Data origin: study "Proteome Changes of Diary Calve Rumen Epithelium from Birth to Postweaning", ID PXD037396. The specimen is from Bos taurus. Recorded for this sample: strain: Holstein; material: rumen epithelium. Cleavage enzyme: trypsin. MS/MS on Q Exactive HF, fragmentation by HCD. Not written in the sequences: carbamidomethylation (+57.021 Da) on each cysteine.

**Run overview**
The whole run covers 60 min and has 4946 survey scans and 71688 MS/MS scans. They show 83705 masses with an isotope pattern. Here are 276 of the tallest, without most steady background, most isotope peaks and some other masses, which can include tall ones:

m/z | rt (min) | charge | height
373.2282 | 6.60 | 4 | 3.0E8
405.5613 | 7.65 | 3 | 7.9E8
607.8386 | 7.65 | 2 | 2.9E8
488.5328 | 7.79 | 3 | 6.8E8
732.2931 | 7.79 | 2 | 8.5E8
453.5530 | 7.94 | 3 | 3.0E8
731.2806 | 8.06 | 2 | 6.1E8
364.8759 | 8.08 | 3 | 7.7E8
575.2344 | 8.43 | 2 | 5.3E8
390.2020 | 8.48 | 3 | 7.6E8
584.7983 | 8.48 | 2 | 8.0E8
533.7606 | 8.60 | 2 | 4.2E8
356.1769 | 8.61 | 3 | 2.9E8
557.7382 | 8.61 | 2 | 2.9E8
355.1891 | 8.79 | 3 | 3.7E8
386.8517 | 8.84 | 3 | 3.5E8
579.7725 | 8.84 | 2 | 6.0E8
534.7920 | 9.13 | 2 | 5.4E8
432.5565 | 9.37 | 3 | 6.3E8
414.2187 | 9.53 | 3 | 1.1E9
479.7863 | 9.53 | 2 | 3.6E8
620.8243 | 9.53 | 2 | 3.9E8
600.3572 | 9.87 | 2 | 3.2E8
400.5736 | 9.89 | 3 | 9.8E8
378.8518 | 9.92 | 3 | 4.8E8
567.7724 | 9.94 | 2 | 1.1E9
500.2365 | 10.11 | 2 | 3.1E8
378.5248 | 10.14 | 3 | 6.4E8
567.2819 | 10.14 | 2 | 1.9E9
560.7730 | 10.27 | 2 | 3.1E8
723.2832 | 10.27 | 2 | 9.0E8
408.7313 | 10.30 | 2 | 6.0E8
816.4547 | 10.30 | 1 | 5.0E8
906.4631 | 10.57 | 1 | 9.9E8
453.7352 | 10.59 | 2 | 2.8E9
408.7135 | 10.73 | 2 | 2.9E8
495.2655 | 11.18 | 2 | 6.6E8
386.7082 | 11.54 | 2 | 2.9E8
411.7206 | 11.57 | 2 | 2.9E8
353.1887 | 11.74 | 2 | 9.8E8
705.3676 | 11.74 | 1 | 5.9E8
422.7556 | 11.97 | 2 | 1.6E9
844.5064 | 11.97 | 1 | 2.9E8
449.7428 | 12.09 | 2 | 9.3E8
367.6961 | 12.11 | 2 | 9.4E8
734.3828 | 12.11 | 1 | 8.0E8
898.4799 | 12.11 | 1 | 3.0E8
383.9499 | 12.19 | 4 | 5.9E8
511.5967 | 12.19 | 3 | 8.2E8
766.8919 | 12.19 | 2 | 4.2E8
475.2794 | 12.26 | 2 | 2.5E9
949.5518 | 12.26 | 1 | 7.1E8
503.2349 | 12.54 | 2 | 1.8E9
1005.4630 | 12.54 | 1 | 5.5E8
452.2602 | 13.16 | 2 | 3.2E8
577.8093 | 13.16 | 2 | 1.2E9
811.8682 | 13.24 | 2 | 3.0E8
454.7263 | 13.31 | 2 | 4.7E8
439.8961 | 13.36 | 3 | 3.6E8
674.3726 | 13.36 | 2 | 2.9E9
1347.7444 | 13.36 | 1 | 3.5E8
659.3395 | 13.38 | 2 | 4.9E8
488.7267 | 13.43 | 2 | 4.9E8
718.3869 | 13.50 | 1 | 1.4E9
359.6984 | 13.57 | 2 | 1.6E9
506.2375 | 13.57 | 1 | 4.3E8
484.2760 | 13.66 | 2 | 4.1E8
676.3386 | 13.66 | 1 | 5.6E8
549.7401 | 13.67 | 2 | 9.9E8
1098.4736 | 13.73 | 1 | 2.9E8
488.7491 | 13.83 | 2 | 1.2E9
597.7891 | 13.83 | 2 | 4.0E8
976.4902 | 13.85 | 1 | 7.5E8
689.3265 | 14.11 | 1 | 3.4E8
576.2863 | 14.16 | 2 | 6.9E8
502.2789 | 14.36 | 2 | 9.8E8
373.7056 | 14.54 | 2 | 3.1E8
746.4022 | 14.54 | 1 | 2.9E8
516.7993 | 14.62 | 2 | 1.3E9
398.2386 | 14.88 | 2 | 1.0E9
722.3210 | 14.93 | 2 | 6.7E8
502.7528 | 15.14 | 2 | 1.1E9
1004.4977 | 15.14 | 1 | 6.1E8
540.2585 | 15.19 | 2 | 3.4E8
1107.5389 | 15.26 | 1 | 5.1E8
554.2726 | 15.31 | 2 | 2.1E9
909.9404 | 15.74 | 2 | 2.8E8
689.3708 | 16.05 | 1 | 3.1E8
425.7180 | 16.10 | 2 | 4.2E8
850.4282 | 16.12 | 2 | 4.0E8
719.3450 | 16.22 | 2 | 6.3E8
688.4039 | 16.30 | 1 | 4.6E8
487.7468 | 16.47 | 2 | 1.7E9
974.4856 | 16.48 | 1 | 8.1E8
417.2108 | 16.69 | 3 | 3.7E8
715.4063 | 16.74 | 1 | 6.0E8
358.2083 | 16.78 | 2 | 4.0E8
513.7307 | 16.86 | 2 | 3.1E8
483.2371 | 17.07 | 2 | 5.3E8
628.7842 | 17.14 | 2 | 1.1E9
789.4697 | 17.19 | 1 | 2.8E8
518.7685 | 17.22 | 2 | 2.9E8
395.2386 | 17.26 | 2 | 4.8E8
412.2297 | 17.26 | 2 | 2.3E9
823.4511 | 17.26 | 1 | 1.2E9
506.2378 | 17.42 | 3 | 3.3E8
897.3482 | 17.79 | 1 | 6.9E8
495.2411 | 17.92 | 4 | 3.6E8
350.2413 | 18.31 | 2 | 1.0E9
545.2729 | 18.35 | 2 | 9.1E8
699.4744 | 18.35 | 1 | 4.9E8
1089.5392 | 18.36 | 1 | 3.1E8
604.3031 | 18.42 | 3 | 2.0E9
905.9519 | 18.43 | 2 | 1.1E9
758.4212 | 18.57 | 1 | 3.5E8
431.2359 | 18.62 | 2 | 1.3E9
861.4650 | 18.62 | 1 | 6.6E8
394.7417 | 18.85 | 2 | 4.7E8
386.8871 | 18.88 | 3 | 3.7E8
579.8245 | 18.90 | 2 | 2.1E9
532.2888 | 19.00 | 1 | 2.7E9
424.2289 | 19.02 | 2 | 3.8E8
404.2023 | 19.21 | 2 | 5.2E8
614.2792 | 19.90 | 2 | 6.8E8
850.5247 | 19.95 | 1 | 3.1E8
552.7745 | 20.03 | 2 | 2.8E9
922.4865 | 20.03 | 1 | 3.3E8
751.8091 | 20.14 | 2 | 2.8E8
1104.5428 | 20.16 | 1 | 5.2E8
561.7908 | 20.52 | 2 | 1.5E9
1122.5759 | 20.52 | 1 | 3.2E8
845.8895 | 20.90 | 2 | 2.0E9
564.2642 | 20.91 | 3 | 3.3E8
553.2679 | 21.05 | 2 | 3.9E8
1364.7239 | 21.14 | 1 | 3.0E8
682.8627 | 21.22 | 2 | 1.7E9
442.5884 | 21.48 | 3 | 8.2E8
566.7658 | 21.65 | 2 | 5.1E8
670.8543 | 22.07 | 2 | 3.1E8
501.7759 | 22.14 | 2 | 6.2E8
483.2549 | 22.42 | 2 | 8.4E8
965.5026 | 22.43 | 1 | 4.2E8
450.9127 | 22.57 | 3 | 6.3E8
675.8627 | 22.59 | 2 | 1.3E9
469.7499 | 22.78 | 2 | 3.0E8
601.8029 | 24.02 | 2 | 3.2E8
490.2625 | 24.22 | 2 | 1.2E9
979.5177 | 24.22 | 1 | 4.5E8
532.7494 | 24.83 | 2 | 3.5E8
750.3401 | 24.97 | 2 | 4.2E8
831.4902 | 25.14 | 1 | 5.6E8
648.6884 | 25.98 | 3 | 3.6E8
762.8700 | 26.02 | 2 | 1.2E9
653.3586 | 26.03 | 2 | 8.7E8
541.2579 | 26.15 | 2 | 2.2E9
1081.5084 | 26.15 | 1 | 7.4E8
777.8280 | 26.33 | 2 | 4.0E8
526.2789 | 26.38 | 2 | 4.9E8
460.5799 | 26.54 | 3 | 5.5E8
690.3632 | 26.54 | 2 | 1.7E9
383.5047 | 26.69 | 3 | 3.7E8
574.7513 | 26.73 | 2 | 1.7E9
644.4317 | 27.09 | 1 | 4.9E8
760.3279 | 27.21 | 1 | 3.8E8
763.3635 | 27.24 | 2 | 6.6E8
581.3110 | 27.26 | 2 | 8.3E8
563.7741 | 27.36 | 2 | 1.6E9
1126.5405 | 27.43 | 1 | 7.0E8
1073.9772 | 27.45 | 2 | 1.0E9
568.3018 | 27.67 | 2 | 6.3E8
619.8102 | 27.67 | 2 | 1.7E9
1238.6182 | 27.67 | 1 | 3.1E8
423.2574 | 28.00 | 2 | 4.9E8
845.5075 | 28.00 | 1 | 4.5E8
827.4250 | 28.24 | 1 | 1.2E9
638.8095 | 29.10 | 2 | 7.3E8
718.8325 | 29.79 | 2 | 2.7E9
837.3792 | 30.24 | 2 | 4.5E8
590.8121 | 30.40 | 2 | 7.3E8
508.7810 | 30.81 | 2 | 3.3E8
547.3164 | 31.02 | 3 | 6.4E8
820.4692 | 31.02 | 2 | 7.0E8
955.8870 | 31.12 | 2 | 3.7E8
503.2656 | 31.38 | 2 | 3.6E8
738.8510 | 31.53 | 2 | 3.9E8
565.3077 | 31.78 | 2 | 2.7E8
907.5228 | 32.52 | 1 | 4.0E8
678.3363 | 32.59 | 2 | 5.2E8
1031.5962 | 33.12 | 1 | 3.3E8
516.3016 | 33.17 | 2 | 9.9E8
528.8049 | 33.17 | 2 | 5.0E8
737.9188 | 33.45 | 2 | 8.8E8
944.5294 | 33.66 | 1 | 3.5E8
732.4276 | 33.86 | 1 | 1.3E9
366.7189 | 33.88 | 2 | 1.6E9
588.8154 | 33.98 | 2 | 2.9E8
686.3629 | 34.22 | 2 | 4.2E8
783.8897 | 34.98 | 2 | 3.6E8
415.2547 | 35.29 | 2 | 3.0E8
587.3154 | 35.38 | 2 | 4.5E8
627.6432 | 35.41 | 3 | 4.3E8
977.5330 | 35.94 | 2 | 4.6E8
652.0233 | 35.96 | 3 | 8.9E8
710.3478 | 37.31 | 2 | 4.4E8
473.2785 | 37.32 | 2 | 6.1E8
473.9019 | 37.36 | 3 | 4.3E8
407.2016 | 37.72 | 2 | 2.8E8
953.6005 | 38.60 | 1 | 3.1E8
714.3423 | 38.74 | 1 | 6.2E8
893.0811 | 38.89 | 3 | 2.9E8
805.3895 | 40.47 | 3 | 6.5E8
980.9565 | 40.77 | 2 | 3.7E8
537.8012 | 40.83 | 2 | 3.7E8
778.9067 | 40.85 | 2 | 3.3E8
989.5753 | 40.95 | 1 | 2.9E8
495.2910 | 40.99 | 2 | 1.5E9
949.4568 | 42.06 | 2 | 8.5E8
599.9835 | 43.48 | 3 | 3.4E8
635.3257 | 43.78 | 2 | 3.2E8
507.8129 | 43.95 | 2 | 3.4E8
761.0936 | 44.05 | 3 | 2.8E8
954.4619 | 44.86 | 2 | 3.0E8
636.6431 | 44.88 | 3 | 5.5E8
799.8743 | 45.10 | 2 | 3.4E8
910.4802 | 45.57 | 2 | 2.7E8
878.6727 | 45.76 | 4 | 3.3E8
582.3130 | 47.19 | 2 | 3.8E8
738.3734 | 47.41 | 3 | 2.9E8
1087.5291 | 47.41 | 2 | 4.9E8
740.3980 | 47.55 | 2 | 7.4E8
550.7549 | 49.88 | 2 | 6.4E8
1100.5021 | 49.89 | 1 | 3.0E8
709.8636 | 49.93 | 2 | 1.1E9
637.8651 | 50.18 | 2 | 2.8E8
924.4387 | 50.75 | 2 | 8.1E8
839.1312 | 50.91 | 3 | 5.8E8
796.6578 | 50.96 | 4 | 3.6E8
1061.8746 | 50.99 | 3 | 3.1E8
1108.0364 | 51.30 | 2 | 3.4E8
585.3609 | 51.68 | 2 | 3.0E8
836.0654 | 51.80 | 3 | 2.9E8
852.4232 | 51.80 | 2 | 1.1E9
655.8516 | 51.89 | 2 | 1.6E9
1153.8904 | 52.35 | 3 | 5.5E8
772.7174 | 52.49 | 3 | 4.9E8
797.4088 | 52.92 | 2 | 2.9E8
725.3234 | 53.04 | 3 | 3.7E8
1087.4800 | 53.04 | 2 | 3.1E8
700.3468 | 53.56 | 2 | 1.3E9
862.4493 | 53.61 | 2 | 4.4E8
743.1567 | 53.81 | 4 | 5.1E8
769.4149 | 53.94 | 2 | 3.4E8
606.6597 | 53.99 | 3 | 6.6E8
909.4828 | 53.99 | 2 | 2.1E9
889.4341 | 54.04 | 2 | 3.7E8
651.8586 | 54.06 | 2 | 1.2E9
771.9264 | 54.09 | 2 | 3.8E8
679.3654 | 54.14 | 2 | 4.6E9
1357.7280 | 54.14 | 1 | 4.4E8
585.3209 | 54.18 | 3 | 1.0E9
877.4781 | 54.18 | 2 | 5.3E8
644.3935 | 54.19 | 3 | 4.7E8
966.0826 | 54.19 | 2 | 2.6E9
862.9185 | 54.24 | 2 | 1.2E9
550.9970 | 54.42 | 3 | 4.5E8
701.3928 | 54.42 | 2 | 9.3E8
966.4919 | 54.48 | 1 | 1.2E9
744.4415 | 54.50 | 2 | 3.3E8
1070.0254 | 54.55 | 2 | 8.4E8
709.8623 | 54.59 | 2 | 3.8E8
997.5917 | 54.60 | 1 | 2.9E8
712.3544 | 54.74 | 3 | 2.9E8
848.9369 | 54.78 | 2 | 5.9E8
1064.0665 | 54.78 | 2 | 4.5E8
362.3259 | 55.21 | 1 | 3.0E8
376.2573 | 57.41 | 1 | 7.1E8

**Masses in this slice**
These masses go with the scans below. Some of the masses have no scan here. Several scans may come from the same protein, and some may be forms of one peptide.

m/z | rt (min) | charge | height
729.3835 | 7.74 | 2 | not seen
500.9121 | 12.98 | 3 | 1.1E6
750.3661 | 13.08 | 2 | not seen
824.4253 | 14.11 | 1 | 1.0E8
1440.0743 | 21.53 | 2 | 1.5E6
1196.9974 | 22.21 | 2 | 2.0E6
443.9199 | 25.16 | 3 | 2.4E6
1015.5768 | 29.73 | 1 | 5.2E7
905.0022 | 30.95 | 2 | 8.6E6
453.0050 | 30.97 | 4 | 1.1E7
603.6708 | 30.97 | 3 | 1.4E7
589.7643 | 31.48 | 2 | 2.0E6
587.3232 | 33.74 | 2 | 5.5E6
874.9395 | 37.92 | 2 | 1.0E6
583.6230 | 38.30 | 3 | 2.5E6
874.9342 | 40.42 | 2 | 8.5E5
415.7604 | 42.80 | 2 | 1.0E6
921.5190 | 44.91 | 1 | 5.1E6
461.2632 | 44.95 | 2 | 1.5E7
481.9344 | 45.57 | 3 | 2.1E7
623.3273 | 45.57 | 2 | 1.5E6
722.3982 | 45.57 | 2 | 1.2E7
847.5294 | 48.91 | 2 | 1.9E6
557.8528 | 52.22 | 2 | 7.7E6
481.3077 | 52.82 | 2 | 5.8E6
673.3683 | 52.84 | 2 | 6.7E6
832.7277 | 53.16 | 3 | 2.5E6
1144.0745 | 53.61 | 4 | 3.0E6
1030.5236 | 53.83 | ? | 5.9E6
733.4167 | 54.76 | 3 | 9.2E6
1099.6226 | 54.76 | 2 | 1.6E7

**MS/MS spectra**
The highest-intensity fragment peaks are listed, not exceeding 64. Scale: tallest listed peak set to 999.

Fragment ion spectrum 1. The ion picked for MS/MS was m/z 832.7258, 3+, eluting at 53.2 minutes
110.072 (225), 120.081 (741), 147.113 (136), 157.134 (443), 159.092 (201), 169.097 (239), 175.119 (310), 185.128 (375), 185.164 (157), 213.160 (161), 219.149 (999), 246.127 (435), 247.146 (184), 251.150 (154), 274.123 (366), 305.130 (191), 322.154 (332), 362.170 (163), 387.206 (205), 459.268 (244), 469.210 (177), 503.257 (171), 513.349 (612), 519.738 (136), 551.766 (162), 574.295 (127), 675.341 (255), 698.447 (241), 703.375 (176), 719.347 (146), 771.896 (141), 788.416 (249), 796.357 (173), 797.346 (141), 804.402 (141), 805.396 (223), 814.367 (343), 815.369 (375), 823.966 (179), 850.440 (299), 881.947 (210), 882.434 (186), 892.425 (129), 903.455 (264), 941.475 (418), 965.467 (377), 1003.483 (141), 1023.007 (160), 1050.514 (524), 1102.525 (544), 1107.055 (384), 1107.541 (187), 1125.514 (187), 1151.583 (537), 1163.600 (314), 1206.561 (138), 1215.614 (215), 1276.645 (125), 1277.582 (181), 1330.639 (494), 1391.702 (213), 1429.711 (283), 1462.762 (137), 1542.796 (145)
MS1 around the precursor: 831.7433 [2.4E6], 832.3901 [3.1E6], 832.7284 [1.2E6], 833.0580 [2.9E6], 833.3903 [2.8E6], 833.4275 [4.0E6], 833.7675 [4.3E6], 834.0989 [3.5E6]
Hits:
* FVDENEGYLVDIHDFSLGSSPR (near certain)
Source protein: CD109 antigen (CD109, A0A3Q1M6A2)
Fragment assignments: 110.072 -> imm. H; 120.081 -> imm. F; 175.119 -> y1; 219.149 -> a2; 247.146 -> b2; 362.170 -> b3; 503.257 -> y5; 551.766 -> y10²⁺; 703.375 -> y7; 771.896 -> y14²⁺; 850.440 -> y8; 881.947 -> y16²⁺; 965.467 -> y9; 1003.483 -> y18²⁺; 1102.525 -> y10; 1125.514 -> y20²⁺; 1215.614 -> y11; 1330.639 -> y12; 1429.711 -> y13; 1542.796 -> y14

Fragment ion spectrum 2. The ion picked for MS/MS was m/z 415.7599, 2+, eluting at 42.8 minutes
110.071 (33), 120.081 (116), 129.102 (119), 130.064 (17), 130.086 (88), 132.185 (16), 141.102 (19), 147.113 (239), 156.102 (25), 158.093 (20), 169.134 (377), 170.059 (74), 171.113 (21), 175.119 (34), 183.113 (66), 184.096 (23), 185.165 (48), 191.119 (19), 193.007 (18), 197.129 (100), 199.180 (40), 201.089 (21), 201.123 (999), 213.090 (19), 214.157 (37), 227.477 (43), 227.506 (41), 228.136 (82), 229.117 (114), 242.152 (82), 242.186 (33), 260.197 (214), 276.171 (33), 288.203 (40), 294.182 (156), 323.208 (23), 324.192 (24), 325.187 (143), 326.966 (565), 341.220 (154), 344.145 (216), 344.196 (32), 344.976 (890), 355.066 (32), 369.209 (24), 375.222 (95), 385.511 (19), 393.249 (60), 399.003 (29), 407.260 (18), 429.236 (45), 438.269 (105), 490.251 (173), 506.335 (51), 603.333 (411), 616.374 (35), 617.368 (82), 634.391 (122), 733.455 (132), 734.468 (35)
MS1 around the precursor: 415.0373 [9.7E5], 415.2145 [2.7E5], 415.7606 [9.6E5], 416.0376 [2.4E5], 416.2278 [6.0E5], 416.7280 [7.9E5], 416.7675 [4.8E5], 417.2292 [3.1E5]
Hits:
* PVQLVFK (near certain)
Source protein: CD109 antigen (CD109, A0A3Q1M6A2)
Fragment assignments: 120.081 -> imm. F; 129.102 -> y1-H2O; 130.086 -> y1-NH3; 147.113 -> y1; 169.134 -> a2; 197.129 -> b2; 276.171 -> y2-H2O; 294.182 -> y2; 325.187 -> b3; 341.220 -> internal-VQL; 393.249 -> y3; 438.269 -> b4; 506.335 -> y4; 617.368 -> y5-NH3; 634.391 -> y5; 733.455 -> y6

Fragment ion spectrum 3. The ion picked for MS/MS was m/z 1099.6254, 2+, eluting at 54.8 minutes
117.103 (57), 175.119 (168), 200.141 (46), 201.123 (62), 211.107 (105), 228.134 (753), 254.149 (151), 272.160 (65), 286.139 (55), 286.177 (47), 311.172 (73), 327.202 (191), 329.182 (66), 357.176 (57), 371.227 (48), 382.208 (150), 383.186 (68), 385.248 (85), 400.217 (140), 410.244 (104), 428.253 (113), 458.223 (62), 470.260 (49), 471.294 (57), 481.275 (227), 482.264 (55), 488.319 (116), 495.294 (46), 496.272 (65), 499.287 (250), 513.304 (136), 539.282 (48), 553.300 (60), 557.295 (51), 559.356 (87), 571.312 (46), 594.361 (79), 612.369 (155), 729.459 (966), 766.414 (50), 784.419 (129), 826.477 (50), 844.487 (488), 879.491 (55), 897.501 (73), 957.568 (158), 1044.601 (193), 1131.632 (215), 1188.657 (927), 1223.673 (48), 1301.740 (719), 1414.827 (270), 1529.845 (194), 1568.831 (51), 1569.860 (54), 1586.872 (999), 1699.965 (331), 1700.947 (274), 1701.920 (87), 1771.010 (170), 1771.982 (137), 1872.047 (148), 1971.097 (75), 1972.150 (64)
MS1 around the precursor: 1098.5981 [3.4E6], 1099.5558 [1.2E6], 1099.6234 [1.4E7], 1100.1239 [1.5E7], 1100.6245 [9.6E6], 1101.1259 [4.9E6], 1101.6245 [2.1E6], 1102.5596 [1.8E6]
Hits:
* VQVTAIGDILGSSIN(+0.98)GLASLIR (near certain)
Source protein: CD109 antigen (CD109, A0A3Q1M6A2)
Fragment assignments: 175.119 -> y1; 200.141 -> a2; 201.123 -> internal-VT; 211.107 -> b2-NH3; 228.134 -> b2; 254.149 -> internal-VTA-H2O; 272.160 -> internal-VTA; 286.139 -> internal-IGD; 286.177 -> internal-TAI; 311.172 -> internal-QVT-H2O; 327.202 -> b3; 329.182 -> internal-QVT; 357.176 -> internal-AIGD; 371.227 -> internal-ILGS; 400.217 -> internal-QVTA; 410.244 -> b4-H2O; 428.253 -> b4; 471.294 -> y4-NH3; 481.275 -> b5-H2O; 482.264 -> b5-NH3; 488.319 -> y4; 499.287 -> b5; 559.356 -> y5; 594.361 -> b6-H2O; 612.369 -> b6; 729.459 -> y7; 766.414 -> b8-H2O; 784.419 -> b8; 826.477 -> y8-H2O; 844.487 -> y8; 879.491 -> b9-H2O; 897.501 -> b9; 957.568 -> y9; 1044.601 -> y10; 1131.632 -> y11; 1188.657 -> y12; 1223.673 -> b13-H2O; 1301.740 -> y13; 1414.827 -> y14; 1529.845 -> y15; 1569.860 -> y16-NH3; 1586.872 -> y16; 1699.965 -> y17; 1771.010 -> y18; 1872.047 -> y19; 1971.097 -> y20

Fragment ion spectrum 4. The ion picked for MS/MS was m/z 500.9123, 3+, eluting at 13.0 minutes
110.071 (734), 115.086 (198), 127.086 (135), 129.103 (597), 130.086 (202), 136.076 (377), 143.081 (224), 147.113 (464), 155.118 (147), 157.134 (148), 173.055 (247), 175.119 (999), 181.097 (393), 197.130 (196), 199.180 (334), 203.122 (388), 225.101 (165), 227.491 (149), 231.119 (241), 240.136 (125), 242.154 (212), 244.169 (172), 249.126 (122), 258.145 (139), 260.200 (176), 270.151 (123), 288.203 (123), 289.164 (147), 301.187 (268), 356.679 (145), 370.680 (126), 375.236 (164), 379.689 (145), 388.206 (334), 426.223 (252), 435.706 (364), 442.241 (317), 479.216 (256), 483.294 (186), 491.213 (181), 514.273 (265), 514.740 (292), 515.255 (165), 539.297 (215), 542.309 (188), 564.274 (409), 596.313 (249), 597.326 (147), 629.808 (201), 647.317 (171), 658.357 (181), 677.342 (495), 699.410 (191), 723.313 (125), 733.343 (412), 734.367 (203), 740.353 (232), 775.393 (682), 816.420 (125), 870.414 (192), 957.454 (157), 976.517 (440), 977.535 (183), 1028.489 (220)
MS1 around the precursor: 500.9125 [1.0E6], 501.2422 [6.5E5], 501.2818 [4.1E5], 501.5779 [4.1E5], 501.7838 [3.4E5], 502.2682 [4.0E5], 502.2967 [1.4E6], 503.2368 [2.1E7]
Hits:
* AAVMVASHNEDTVR via the M+1 peak (near certain)
Source protein: Proline dehydrogenase (PRODH, G3N3Y2)
Fragment assignments: 110.071 -> imm. H; 115.086 -> a2; 143.081 -> b2; 175.119 -> y1; 240.136 -> internal-VAS-H2O; 242.154 -> b3; 258.145 -> internal-VAS; 375.236 -> y3; 435.706 -> y7²⁺; 479.216 -> y8²⁺; 514.740 -> y9²⁺; 564.274 -> y10²⁺; 629.808 -> y11²⁺; 733.343 -> y6; 870.414 -> y7; 957.454 -> y8; 1028.489 -> y9

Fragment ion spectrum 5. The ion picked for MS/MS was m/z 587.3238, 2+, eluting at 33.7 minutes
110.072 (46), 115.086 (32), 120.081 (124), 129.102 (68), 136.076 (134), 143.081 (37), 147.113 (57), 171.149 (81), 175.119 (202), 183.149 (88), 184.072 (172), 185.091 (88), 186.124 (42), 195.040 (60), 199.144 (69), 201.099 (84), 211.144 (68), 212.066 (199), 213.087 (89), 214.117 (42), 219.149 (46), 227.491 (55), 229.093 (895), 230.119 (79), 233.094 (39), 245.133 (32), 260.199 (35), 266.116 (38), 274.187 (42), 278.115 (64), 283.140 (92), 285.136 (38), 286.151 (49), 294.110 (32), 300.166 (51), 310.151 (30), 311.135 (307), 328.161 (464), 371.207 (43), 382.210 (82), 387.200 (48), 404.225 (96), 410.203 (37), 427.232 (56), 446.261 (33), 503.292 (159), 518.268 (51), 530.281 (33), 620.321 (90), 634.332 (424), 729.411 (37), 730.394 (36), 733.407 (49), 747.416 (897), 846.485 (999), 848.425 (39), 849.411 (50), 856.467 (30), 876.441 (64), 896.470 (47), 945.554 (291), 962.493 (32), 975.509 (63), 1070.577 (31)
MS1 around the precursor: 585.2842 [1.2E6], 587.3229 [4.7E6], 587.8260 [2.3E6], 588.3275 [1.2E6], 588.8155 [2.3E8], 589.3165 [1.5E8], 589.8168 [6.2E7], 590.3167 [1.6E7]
Hits:
* NNVVLMVTQR (near certain)
Source protein: CD109 antigen (CD109, A0A3Q1M6A2)
Fragment assignments: 171.149 -> internal-VV-CO; 175.119 -> y1; 186.124 -> internal-NV-CO; 199.144 -> internal-VV; 201.099 -> a2; 212.066 -> b2-NH3; 214.117 -> internal-NV; 229.093 -> b2; 245.133 -> internal-LM; 286.151 -> y2-NH3; 300.166 -> a3; 310.151 -> b3-H2O; 311.135 -> b3-NH3; 328.161 -> b3; 387.200 -> y3-NH3; 404.225 -> y3; 410.203 -> b4-NH3; 427.232 -> b4; 503.292 -> y4; 634.332 -> y5; 729.411 -> y6-H2O; 730.394 -> y6-NH3; 747.416 -> y6; 846.485 -> y7; 945.554 -> y8

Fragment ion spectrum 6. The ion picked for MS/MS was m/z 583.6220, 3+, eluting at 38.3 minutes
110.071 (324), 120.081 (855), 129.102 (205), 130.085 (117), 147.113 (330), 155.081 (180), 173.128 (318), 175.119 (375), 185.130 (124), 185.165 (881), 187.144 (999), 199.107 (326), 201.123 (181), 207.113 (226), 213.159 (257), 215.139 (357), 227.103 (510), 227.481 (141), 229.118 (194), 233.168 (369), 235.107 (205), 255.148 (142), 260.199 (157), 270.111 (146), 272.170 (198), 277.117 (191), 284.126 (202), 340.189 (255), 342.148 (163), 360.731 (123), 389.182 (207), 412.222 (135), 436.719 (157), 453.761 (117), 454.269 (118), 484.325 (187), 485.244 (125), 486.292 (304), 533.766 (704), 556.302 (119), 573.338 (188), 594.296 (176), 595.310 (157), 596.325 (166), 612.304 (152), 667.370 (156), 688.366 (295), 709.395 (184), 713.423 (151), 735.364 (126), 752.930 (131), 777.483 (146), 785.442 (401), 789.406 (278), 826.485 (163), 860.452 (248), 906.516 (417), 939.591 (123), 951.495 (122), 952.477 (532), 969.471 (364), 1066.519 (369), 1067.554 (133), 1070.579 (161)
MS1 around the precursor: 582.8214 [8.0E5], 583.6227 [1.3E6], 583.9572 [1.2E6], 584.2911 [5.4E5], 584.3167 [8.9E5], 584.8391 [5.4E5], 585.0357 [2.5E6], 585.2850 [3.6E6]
Hits:
* TLSFSFPPHTVSGSER (very likely)
Source protein: CD109 antigen (CD109, A0A3Q1M6A2)
Fragment assignments: 110.071 -> imm. H; 120.081 -> imm. F; 175.119 -> y1; 187.144 -> a2; 215.139 -> b2; 436.719 -> y8²⁺; 485.244 -> y9²⁺; 533.766 -> y10²⁺; 735.364 -> y7; 969.471 -> y9; 1066.519 -> y10
Probably co-isolated: GPDGLTAFEATDNQAIK, charge 3, m/z 583.29; its peaks: 147.113 -> y1; 155.081 -> b2; 260.199 -> y2; 573.338 -> y5; 688.366 -> y6; 789.406 -> y7; 860.452 -> y8

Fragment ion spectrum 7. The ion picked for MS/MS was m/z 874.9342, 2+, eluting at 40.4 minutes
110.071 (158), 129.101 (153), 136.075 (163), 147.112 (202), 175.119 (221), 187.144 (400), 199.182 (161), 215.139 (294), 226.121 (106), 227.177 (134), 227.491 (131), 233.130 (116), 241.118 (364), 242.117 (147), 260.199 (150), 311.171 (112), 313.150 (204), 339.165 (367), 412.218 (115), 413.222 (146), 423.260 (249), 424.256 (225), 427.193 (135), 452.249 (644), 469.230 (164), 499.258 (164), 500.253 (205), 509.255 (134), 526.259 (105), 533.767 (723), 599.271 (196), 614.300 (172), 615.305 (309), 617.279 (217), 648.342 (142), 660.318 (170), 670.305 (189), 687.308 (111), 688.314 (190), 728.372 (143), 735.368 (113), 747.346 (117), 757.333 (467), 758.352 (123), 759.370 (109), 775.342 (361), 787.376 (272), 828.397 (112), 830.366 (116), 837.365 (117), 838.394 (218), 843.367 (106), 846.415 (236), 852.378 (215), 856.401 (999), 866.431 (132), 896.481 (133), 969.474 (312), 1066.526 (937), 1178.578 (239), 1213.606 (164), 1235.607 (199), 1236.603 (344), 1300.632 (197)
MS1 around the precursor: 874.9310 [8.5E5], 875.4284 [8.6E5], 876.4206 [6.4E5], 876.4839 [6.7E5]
The same neutral mass as scan 6, in a different charge state, but 2 min later. Shared peaks include that scan's b2, y1, y7, y9, y10 and y10²⁺.
Hits:
* TLSFSFPPHTVSGSER (very likely)
Source protein: CD109 antigen (CD109, A0A3Q1M6A2)
Fragment assignments: 110.071 -> imm. H; 175.119 -> y1; 187.144 -> a2; 215.139 -> b2; 533.767 -> y10²⁺; 735.368 -> y7; 969.474 -> y9; 1066.526 -> y10; 1213.606 -> y11; 1300.632 -> y12

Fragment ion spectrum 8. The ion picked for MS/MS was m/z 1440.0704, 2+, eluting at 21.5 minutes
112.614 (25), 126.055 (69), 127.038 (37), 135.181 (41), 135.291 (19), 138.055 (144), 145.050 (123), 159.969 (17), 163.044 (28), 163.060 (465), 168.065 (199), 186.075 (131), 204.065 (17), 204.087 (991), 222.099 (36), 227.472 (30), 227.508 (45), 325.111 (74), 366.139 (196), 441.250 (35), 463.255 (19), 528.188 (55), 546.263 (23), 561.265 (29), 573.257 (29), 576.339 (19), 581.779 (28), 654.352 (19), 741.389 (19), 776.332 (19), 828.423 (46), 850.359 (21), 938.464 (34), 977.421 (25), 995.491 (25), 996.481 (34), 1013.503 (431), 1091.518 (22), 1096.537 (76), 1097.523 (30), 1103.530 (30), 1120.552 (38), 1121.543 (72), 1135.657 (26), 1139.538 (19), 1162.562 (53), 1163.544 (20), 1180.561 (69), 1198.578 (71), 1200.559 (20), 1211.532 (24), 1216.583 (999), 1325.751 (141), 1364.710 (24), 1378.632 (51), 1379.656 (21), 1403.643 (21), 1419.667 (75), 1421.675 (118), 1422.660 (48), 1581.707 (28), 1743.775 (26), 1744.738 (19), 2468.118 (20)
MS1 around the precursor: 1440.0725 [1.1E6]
Hits:
* N(+1864.63)ASSNVFFK via the M+1 peak (very likely)
Source protein: CD109 antigen (CD109, A0A3Q1M6A2)
Fragment assignments: 138.055 -> HexNAc fragment oxonium; 168.065 -> HexNAc-2H2O oxonium; 186.075 -> HexNAc-H2O oxonium; 204.087 -> HexNAc oxonium; 366.139 -> HexHexNAc oxonium; 441.250 -> y3; 528.188 -> Hex2HexNAc oxonium; 573.257 -> b6; 654.352 -> y5; 741.389 -> y6; 828.423 -> y7; 850.359 -> b8-NH3; 1013.503 -> Y0; 1216.583 -> Y1; 1419.667 -> Y2; 1581.707 -> Y3; 1743.775 -> Y4

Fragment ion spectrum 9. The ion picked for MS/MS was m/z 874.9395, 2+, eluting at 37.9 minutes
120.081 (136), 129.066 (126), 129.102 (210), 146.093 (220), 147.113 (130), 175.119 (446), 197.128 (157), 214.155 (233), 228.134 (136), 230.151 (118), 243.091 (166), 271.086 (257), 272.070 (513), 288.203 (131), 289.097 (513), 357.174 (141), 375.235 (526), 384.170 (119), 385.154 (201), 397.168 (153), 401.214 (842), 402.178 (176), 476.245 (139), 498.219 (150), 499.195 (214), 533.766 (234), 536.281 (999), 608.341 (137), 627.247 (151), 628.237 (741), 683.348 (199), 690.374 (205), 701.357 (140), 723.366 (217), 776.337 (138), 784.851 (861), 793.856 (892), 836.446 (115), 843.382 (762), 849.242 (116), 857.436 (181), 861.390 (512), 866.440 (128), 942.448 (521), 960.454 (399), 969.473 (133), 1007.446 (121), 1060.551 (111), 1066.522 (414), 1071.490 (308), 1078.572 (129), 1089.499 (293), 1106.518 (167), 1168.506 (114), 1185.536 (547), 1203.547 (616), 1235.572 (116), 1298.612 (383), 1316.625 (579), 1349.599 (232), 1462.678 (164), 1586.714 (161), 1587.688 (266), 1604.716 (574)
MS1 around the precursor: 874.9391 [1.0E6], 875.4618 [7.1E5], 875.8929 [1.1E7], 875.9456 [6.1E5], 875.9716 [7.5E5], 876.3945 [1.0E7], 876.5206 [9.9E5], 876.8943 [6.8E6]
The same precursor as scan 7, but 2 min earlier. The peaks in common include scan 7's y1, y9, y10 and y10²⁺.
Hits:
* TLSFSFPPHTVSGSER (likely)
* QCLAGRDRNTMLANK via the M+1 peak (long shot)
Different peptides fit this precursor.
Source protein: CD109 antigen (CD109, A0A3Q1M6A2), if the peptide is right
Fragment assignments, assuming the first: 120.081 -> imm. F; 175.119 -> y1; 197.128 -> b2-H2O; 476.245 -> y9-H2O²⁺; 533.766 -> y10²⁺; 536.281 -> b5; 683.348 -> b6; 723.366 -> b14²⁺; 969.473 -> y9; 1066.522 -> y10

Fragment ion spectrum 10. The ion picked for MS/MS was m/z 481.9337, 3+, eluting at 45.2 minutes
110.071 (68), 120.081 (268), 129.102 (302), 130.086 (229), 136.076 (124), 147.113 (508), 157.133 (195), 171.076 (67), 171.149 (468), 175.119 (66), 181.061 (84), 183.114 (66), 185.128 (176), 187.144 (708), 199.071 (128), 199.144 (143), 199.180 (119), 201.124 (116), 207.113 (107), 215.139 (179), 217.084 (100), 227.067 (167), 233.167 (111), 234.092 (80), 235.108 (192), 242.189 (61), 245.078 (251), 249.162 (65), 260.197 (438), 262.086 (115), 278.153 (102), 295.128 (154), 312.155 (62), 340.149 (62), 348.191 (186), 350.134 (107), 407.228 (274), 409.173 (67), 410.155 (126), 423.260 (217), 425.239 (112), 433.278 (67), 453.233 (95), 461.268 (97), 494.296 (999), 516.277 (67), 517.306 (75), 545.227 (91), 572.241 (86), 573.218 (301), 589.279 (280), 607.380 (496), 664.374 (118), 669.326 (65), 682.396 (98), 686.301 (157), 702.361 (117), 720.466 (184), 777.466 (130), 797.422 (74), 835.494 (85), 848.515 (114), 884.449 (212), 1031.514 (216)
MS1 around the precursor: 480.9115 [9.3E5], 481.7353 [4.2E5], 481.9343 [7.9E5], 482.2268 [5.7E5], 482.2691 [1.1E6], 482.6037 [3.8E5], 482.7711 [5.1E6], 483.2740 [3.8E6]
Hits:
* VVTLFSDFKPYK (near certain)
Source protein: CD109 antigen (CD109, A0A3Q1M6A2)
Fragment assignments: 120.081 -> imm. F; 129.102 -> y1-H2O; 130.086 -> y1-NH3; 136.076 -> imm. Y; 147.113 -> y1; 171.149 -> a2; 199.144 -> b2; 348.191 -> internal-LFS; 350.134 -> internal-FSD; 407.228 -> y3; 682.396 -> y5; 797.422 -> y6; 884.449 -> y7; 1031.514 -> y8

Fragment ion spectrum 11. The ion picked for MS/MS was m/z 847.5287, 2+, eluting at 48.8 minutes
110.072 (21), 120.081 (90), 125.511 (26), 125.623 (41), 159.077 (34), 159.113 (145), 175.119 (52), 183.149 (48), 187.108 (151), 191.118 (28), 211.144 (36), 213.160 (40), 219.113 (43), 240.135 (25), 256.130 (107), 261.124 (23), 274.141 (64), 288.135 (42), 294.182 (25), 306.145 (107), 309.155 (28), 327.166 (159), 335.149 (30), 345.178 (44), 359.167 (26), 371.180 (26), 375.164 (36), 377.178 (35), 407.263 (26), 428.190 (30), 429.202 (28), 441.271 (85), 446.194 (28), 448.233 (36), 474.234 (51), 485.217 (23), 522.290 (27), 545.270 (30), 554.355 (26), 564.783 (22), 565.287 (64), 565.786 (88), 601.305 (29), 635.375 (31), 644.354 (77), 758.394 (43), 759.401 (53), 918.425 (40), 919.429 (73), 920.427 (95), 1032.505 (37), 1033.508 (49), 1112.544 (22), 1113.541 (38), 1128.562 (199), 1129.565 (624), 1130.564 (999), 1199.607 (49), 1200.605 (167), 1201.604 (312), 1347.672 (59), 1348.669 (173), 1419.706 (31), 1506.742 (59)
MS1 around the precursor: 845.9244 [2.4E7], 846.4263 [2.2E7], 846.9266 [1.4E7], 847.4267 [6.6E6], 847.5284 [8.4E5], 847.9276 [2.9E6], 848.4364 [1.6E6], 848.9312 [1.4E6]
Hits: unidentified

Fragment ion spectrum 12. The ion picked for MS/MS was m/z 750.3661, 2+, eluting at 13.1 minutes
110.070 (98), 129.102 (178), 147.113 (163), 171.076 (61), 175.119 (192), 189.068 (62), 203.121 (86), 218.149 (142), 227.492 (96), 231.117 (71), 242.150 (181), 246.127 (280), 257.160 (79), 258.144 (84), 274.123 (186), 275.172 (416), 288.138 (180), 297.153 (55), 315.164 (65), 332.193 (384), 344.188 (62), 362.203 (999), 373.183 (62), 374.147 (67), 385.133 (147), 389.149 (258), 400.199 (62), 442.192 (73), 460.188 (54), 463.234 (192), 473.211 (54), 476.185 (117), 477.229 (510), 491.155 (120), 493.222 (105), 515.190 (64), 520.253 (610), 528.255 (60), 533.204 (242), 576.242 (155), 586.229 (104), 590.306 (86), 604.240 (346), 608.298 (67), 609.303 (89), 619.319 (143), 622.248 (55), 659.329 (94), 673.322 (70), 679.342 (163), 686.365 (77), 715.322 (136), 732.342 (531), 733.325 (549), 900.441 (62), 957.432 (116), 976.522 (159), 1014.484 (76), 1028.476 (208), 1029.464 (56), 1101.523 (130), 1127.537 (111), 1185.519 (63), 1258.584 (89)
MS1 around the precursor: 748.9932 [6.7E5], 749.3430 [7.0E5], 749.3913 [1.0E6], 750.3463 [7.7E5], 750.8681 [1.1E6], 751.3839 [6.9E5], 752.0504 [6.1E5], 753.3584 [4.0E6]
Hits:
* AAVMVASHNEDTVR (very likely)
Source protein: Proline dehydrogenase (PRODH, G3N3Y2)
Fragment assignments: 110.070 -> imm. H; 175.119 -> y1; 242.150 -> b3; 257.160 -> y2-NH3; 373.183 -> b4; 679.342 -> y12²⁺; 957.432 -> y8; 1028.476 -> y9; 1127.537 -> y10; 1258.584 -> y11

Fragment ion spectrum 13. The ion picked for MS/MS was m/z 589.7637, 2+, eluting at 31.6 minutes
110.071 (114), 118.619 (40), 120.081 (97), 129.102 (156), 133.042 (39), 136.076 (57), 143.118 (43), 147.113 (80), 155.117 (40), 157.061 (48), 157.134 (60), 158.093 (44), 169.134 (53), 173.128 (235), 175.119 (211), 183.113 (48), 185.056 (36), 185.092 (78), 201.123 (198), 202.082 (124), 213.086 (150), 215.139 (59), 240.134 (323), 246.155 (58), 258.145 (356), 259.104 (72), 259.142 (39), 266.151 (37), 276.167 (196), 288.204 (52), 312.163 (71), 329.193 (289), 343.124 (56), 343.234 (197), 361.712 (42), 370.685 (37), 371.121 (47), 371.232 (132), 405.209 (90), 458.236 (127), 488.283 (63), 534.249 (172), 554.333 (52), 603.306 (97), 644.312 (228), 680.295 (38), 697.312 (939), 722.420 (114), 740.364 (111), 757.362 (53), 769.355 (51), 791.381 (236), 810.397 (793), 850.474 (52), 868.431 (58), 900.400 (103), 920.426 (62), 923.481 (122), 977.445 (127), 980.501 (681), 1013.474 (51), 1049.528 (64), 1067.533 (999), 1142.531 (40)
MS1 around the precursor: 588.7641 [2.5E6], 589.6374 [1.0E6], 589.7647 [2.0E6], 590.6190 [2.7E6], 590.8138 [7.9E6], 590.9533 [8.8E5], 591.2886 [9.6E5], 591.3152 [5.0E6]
Hits:
* SNGEFWEPGR (near certain)
Source protein: CD109 antigen (CD109, A0A3Q1M6A2)
Fragment assignments: 120.081 -> imm. F; 158.093 -> y1-NH3; 175.119 -> y1; 185.056 -> b2-NH3; 202.082 -> b2; 259.104 -> b3; 312.163 -> y3-NH3; 329.193 -> y3; 371.121 -> b4-NH3; 458.236 -> y4; 644.312 -> y5; 791.381 -> y6; 920.426 -> y7; 977.445 -> y8

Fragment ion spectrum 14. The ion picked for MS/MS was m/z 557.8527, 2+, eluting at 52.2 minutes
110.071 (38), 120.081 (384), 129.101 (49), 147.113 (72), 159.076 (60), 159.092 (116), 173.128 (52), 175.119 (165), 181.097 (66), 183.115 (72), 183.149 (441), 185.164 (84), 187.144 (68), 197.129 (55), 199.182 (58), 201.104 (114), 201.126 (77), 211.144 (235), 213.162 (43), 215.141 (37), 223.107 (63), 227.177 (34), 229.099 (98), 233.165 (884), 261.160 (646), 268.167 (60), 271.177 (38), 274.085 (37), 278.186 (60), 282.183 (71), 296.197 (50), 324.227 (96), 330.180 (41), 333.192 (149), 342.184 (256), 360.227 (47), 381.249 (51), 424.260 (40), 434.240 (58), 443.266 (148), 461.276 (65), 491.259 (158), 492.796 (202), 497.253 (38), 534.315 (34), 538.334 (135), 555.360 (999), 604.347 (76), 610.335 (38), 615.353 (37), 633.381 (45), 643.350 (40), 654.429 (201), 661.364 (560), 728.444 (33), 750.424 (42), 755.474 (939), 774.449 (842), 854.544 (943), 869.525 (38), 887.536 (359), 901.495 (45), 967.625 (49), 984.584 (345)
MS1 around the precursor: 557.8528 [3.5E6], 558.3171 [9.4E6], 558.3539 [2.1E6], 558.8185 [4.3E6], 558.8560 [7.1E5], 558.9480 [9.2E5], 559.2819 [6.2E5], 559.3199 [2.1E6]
Hits:
* FLVTVPGIIR (near certain)
Source protein: CD109 antigen (CD109, A0A3Q1M6A2)
Fragment assignments: 120.081 -> imm. F; 175.119 -> y1; 197.129 -> internal-VP; 199.182 -> internal-II-CO; 227.177 -> internal-II; 233.165 -> a2; 261.160 -> b2; 268.167 -> internal-PGI; 271.177 -> y2-NH3; 278.186 -> y5²⁺; 360.227 -> b3; 381.249 -> internal-PGII; 443.266 -> b4-H2O; 461.276 -> b4; 538.334 -> y5-NH3; 555.360 -> y5; 654.429 -> y6; 755.474 -> y7; 854.544 -> y8; 967.625 -> y9

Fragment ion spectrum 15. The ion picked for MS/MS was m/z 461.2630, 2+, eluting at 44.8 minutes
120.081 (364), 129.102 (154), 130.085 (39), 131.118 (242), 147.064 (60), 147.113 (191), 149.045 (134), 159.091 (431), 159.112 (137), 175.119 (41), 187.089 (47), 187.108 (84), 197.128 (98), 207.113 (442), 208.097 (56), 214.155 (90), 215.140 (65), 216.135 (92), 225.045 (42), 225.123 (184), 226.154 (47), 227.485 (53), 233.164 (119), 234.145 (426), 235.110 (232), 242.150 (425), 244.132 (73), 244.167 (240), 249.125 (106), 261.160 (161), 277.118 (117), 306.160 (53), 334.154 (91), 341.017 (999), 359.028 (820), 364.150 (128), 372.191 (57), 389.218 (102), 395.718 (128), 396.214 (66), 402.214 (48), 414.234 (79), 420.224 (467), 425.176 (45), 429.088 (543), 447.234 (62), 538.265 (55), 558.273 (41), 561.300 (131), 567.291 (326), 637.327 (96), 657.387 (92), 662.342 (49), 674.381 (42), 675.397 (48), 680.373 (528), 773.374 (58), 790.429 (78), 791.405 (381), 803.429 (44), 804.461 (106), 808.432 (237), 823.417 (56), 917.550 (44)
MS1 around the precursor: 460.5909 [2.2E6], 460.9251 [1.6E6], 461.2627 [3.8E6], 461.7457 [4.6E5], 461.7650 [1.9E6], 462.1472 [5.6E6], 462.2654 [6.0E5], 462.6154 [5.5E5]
Hits:
* IQLFWSK (near certain)
Source protein: CD109 antigen (CD109, A0A3Q1M6A2)
Fragment assignments: 120.081 -> imm. F; 129.102 -> y1-H2O; 130.085 -> y1-NH3; 147.113 -> y1; 159.091 -> imm. W; 214.155 -> a2; 216.135 -> y2-H2O; 225.123 -> b2-NH3; 233.164 -> internal-LF-CO; 234.145 -> y2; 242.150 -> b2; 261.160 -> internal-LF; 306.160 -> internal-FW-CO; 334.154 -> internal-FW; 389.218 -> internal-QLF; 395.718 -> y6-H2O²⁺; 402.214 -> y3-H2O; 420.224 -> y3; 567.291 -> y4; 680.373 -> y5; 790.429 -> y6-H2O; 791.405 -> y6-NH3; 808.432 -> y6

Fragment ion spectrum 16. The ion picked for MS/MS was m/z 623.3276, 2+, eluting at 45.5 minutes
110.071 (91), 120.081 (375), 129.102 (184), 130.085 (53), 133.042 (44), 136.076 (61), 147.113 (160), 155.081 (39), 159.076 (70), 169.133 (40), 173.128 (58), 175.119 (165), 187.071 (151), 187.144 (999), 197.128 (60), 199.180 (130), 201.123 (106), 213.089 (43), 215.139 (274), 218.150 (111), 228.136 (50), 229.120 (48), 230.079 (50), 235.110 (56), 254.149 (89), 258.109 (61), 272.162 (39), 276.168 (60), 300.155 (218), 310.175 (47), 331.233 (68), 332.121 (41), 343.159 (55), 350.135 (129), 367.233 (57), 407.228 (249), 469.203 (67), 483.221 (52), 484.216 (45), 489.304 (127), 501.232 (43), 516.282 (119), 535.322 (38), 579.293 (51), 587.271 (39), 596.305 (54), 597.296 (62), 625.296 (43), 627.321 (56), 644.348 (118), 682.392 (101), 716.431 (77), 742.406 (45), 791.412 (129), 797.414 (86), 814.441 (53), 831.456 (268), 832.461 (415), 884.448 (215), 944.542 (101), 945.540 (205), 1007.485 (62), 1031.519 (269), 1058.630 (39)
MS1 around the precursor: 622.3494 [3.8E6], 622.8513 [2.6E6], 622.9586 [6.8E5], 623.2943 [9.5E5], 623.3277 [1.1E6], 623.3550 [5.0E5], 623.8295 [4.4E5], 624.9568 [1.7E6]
Relative to scan 10, this peptide measures about 198.14 Da lighter. The two peak together, so the shorter may have broken off the longer in the ion source. The peaks in common include scan 10's y1, y3, y5, y6, y7 and y8.
Hits:
* TLFSDFKPYK (near certain)
Source protein: CD109 antigen (CD109, A0A3Q1M6A2)
Fragment assignments: 120.081 -> imm. F; 129.102 -> y1-H2O; 130.085 -> y1-NH3; 136.076 -> imm. Y; 147.113 -> y1; 187.144 -> a2; 197.128 -> b2-H2O; 215.139 -> b2; 310.175 -> y2; 332.121 -> internal-FSD-H2O; 350.135 -> internal-FSD; 407.228 -> y3; 535.322 -> y4; 682.392 -> y5; 797.414 -> y6; 884.448 -> y7; 1031.519 -> y8

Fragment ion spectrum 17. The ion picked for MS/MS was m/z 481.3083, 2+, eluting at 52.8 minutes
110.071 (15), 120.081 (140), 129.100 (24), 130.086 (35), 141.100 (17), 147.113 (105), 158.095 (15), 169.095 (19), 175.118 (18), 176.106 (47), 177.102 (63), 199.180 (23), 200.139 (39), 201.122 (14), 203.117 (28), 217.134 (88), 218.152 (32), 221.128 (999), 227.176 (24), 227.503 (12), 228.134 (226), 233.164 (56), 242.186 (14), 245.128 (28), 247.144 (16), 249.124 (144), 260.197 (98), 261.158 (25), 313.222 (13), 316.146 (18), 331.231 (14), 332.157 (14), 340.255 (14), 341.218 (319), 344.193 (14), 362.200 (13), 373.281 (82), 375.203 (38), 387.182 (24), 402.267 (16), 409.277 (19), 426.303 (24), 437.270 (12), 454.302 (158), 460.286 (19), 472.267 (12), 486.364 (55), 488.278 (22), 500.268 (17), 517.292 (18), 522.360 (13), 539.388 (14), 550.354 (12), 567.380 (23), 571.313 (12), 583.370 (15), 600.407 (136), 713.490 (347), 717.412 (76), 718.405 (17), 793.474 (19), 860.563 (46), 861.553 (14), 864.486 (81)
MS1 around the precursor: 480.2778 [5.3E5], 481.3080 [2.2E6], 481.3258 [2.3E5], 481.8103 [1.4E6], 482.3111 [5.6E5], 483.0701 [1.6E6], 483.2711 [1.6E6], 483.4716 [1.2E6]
Hits:
* TFLNILIK (near certain)
Source protein: CD109 antigen (CD109, A0A3Q1M6A2)
Fragment assignments: 120.081 -> imm. F; 130.086 -> y1-NH3; 147.113 -> y1; 199.180 -> internal-IL-CO; 200.139 -> internal-LN-CO; 221.128 -> a2; 227.176 -> internal-IL; 228.134 -> internal-LN; 233.164 -> internal-FL-CO; 242.186 -> y2-H2O; 249.124 -> b2; 260.197 -> y2; 261.158 -> internal-FL; 341.218 -> internal-LNI; 344.193 -> b3-H2O; 373.281 -> y3; 375.203 -> internal-FLN; 454.302 -> internal-LNIL; 486.364 -> y4; 600.407 -> y5; 713.490 -> y6; 860.563 -> y7

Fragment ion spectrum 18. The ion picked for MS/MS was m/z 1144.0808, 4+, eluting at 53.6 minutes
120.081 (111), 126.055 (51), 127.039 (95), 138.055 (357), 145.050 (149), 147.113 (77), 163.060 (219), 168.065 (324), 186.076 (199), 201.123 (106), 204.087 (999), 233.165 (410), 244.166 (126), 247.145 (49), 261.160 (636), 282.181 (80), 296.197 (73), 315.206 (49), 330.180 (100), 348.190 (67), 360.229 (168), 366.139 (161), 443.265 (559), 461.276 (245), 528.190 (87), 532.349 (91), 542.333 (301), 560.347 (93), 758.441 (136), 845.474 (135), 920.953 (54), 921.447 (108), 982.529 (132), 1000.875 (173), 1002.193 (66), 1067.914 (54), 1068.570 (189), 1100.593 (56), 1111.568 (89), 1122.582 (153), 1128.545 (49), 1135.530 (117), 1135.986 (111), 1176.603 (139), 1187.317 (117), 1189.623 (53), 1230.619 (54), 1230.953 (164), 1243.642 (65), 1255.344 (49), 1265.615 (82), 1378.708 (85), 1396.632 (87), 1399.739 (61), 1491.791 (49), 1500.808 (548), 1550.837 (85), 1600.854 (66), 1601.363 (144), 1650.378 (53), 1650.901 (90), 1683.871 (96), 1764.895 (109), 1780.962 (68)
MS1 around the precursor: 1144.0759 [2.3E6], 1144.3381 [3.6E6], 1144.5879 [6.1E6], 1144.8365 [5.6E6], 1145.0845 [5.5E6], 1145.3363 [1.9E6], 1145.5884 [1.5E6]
Hits: unknown

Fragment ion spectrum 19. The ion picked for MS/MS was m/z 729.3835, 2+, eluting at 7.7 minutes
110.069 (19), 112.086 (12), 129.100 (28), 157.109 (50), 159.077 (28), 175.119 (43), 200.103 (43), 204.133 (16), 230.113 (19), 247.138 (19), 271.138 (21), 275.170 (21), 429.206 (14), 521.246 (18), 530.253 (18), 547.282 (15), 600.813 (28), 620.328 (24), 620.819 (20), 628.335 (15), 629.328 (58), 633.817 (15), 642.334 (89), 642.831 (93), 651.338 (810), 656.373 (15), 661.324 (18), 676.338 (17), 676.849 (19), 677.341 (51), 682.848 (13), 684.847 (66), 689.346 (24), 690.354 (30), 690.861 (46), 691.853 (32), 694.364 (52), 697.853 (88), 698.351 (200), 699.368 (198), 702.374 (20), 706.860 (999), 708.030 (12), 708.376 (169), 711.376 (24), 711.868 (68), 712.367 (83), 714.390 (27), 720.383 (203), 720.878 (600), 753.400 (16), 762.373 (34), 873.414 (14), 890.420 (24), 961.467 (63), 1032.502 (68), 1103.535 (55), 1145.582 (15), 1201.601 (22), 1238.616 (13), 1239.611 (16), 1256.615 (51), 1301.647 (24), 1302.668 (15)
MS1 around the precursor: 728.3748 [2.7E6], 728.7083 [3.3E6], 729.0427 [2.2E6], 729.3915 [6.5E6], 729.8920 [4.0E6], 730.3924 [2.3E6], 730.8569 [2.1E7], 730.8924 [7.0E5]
Hits: unknown

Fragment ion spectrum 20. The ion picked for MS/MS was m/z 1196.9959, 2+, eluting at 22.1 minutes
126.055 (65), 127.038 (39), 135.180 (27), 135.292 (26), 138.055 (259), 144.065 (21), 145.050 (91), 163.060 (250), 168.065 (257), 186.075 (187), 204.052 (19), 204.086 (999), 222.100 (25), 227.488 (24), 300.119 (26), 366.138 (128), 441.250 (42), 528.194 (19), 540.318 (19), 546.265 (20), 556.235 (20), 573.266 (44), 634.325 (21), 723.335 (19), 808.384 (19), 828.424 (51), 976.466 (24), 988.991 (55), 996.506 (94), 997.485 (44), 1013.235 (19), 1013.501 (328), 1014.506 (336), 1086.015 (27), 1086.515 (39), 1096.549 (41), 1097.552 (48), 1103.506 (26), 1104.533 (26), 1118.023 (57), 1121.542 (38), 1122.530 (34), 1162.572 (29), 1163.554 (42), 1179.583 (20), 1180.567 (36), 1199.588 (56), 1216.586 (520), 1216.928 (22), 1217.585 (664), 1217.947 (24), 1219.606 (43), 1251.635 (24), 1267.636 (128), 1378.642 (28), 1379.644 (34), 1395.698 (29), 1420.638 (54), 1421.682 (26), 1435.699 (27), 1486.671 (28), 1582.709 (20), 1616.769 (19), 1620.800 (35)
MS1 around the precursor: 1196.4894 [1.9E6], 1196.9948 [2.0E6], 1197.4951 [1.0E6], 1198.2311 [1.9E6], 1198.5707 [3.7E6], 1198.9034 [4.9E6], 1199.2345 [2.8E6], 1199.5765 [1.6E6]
Hits:
* N(+1378.48)ASSNVFFK via the M+1 peak (very likely)
Source protein: CD109 antigen (CD109, A0A3Q1M6A2)
Fragment assignments: 138.055 -> HexNAc fragment oxonium; 144.065 -> HexNAc fragment oxonium; 168.065 -> HexNAc-2H2O oxonium; 186.075 -> HexNAc-H2O oxonium; 204.086 -> HexNAc oxonium; 366.138 -> HexHexNAc oxonium; 441.250 -> y3; 528.194 -> Hex2HexNAc oxonium; 540.318 -> y4; 556.235 -> b6-NH3; 573.266 -> b6; 828.424 -> y7; 1013.501 -> Y0; 1014.506 -> Y0 isotope; 1216.586 -> Y1; 1217.585 -> Y1 isotope

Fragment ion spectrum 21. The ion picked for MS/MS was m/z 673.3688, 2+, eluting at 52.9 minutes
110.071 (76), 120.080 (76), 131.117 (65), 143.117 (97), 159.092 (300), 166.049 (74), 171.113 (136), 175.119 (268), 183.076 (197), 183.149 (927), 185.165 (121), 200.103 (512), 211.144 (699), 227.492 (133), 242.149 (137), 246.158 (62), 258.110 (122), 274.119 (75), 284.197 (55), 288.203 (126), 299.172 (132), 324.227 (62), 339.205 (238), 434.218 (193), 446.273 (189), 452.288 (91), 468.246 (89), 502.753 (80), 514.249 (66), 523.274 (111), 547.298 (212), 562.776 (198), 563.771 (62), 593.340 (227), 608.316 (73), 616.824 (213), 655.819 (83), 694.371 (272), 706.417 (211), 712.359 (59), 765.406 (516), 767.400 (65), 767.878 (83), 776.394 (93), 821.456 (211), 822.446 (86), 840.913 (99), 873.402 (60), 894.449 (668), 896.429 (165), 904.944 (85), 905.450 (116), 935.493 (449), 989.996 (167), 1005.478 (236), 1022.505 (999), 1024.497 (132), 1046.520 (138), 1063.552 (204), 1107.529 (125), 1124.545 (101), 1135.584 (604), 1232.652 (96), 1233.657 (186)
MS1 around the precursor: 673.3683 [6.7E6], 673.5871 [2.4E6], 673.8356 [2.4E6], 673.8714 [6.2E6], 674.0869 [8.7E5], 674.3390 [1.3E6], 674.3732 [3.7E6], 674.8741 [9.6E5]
Hits:
* LPIQEAFLGAMR (near certain)
Source protein: Plasma serine protease inhibitor (SERPINA5, Q9N2I2)
Fragment assignments: 120.080 -> imm. F; 143.117 -> internal-LG-CO; 171.113 -> internal-LG; 175.119 -> y1; 183.149 -> a2; 211.144 -> b2; 242.149 -> internal-IQ; 258.110 -> internal-QE; 324.227 -> b3; 339.205 -> internal-PIQ; 434.218 -> y4; 452.288 -> b4; 468.246 -> internal-PIQE; 502.753 -> y9-H2O²⁺; 547.298 -> y5; 608.316 -> y11-NH3²⁺; 616.824 -> y11²⁺; 694.371 -> y6; 765.406 -> y7; 894.449 -> y8; 1005.478 -> y9-NH3; 1022.505 -> y9; 1135.584 -> y10; 1232.652 -> y11

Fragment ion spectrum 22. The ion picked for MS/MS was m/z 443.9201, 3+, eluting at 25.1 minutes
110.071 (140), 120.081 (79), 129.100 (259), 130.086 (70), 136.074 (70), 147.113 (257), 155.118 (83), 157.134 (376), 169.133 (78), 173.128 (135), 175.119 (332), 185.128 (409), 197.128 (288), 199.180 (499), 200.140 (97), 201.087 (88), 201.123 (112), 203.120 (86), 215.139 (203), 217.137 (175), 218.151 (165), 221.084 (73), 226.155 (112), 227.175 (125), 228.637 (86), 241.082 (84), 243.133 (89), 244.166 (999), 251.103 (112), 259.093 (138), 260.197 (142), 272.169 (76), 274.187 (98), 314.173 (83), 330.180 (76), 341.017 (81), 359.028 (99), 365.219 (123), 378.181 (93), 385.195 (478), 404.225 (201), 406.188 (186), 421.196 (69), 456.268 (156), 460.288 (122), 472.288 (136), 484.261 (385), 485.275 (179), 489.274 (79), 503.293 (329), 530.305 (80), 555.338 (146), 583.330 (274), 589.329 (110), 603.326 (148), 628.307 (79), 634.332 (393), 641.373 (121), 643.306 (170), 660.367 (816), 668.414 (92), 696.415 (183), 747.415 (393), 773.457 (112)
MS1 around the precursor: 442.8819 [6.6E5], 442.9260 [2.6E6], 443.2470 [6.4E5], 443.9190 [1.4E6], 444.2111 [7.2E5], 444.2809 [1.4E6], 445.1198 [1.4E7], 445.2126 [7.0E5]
Relative to scan 5, this peptide measures about 156.11 Da heavier. Shared peaks include that scan's y1, y3, y4, y5 and y6. Shifted by that mass: scan 5's b2 to 385.195 (b3 here), b3 to 484.261 (b4 here), b4 to 583.330 (b5 here).
Hits:
* RNNVVLMVTQR (near certain)
Source protein: CD109 antigen (CD109, A0A3Q1M6A2)
Fragment assignments: 175.119 -> y1; 385.195 -> b3; 404.225 -> y3; 456.268 -> a4; 484.261 -> b4; 503.293 -> y4; 530.305 -> y9²⁺; 555.338 -> a5; 583.330 -> b5; 634.332 -> y5; 696.415 -> b6; 747.415 -> y6

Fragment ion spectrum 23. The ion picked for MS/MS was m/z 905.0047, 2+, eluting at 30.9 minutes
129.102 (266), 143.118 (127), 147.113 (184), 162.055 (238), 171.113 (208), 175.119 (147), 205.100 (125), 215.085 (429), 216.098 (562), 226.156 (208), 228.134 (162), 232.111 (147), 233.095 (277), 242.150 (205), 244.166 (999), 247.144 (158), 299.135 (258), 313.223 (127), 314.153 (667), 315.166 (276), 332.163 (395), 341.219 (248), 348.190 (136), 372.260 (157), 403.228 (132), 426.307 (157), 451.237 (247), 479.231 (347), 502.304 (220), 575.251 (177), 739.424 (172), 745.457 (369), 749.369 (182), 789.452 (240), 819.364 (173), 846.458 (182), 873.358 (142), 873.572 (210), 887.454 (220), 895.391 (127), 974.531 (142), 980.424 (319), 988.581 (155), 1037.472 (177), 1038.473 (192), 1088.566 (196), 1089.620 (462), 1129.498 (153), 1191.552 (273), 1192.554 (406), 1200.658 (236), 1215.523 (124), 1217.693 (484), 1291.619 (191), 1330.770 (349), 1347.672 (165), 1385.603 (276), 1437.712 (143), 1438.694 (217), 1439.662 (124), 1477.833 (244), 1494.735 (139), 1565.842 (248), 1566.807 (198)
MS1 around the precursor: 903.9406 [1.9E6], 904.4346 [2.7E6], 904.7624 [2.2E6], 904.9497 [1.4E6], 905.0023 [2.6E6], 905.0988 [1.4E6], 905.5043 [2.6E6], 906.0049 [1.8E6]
Hits:
* MTVFIQTDKPLYKPK (near certain)
Source protein: CD109 antigen (CD109, A0A3Q1M6A2)
Fragment assignments: 129.102 -> y1-H2O; 147.113 -> y1; 205.100 -> a2; 215.085 -> b2-H2O; 226.156 -> y2-H2O; 233.095 -> b2; 242.150 -> internal-IQ; 244.166 -> y2; 247.144 -> internal-VF; 314.153 -> b3-H2O; 332.163 -> b3; 348.190 -> internal-TVF; 372.260 -> y3; 451.237 -> a4; 479.231 -> b4; 502.304 -> internal-KPLY; 739.424 -> y12²⁺; 745.457 -> y6; 988.581 -> y8; 1089.620 -> y9; 1200.658 -> y10-NH3; 1217.693 -> y10; 1330.770 -> y11; 1477.833 -> y12; 1565.842 -> b13

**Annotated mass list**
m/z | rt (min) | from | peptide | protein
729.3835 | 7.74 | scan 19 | unknown | -
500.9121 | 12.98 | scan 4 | AAVMVASHNEDTVR via the M+1 peak | PRODH
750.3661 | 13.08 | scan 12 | AAVMVASHNEDTVR | PRODH
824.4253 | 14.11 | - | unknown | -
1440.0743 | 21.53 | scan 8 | N(+1864.63)ASSNVFFK via the M+1 peak | CD109
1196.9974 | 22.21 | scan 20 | N(+1378.48)ASSNVFFK via the M+1 peak | CD109
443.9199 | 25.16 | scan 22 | RNNVVLMVTQR | CD109
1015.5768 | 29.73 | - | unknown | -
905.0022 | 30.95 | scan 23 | MTVFIQTDKPLYKPK | CD109
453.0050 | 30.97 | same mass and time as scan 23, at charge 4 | MTVFIQTDKPLYKPK | CD109
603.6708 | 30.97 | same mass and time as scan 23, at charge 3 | MTVFIQTDKPLYKPK | CD109
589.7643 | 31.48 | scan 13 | SNGEFWEPGR | CD109
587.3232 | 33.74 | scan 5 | NNVVLMVTQR | CD109
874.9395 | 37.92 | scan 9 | TLSFSFPPHTVSGSER (uncertain) | CD109, if the peptide is right
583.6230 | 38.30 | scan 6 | TLSFSFPPHTVSGSER | CD109
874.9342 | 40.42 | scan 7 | TLSFSFPPHTVSGSER | CD109
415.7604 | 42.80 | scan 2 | PVQLVFK | CD109
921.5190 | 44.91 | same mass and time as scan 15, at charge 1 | IQLFWSK | CD109
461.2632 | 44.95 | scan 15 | IQLFWSK | CD109
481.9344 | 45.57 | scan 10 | VVTLFSDFKPYK | CD109
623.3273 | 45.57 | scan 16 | TLFSDFKPYK | CD109
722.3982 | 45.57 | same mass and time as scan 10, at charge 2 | VVTLFSDFKPYK | CD109
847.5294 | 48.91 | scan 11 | unknown | -
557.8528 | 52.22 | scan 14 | FLVTVPGIIR | CD109
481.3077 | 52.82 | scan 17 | TFLNILIK | CD109
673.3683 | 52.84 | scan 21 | LPIQEAFLGAMR | SERPINA5
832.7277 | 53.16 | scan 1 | FVDENEGYLVDIHDFSLGSSPR | CD109
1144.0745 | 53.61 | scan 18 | unknown | -
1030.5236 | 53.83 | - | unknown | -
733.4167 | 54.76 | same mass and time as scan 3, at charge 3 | VQVTAIGDILGSSIN(+0.98)GLASLIR | CD109
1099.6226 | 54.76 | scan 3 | VQVTAIGDILGSSIN(+0.98)GLASLIR | CD109

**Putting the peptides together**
- Scans 1, 2, 3, 5, 6, 7, 8, 10, 13, 14, 15, 16, 17, 20, 22 and 23: 14 peptides of CD109 antigen (CD109, A0A3Q1M6A2). These scans cover residues 28-37, 129-143, 150-169, 337-345, 386-396, 550-556, 559-565, 664-685, 879-916 and 1023-1032 of its 1445 residues. Scan 9 may belong here too.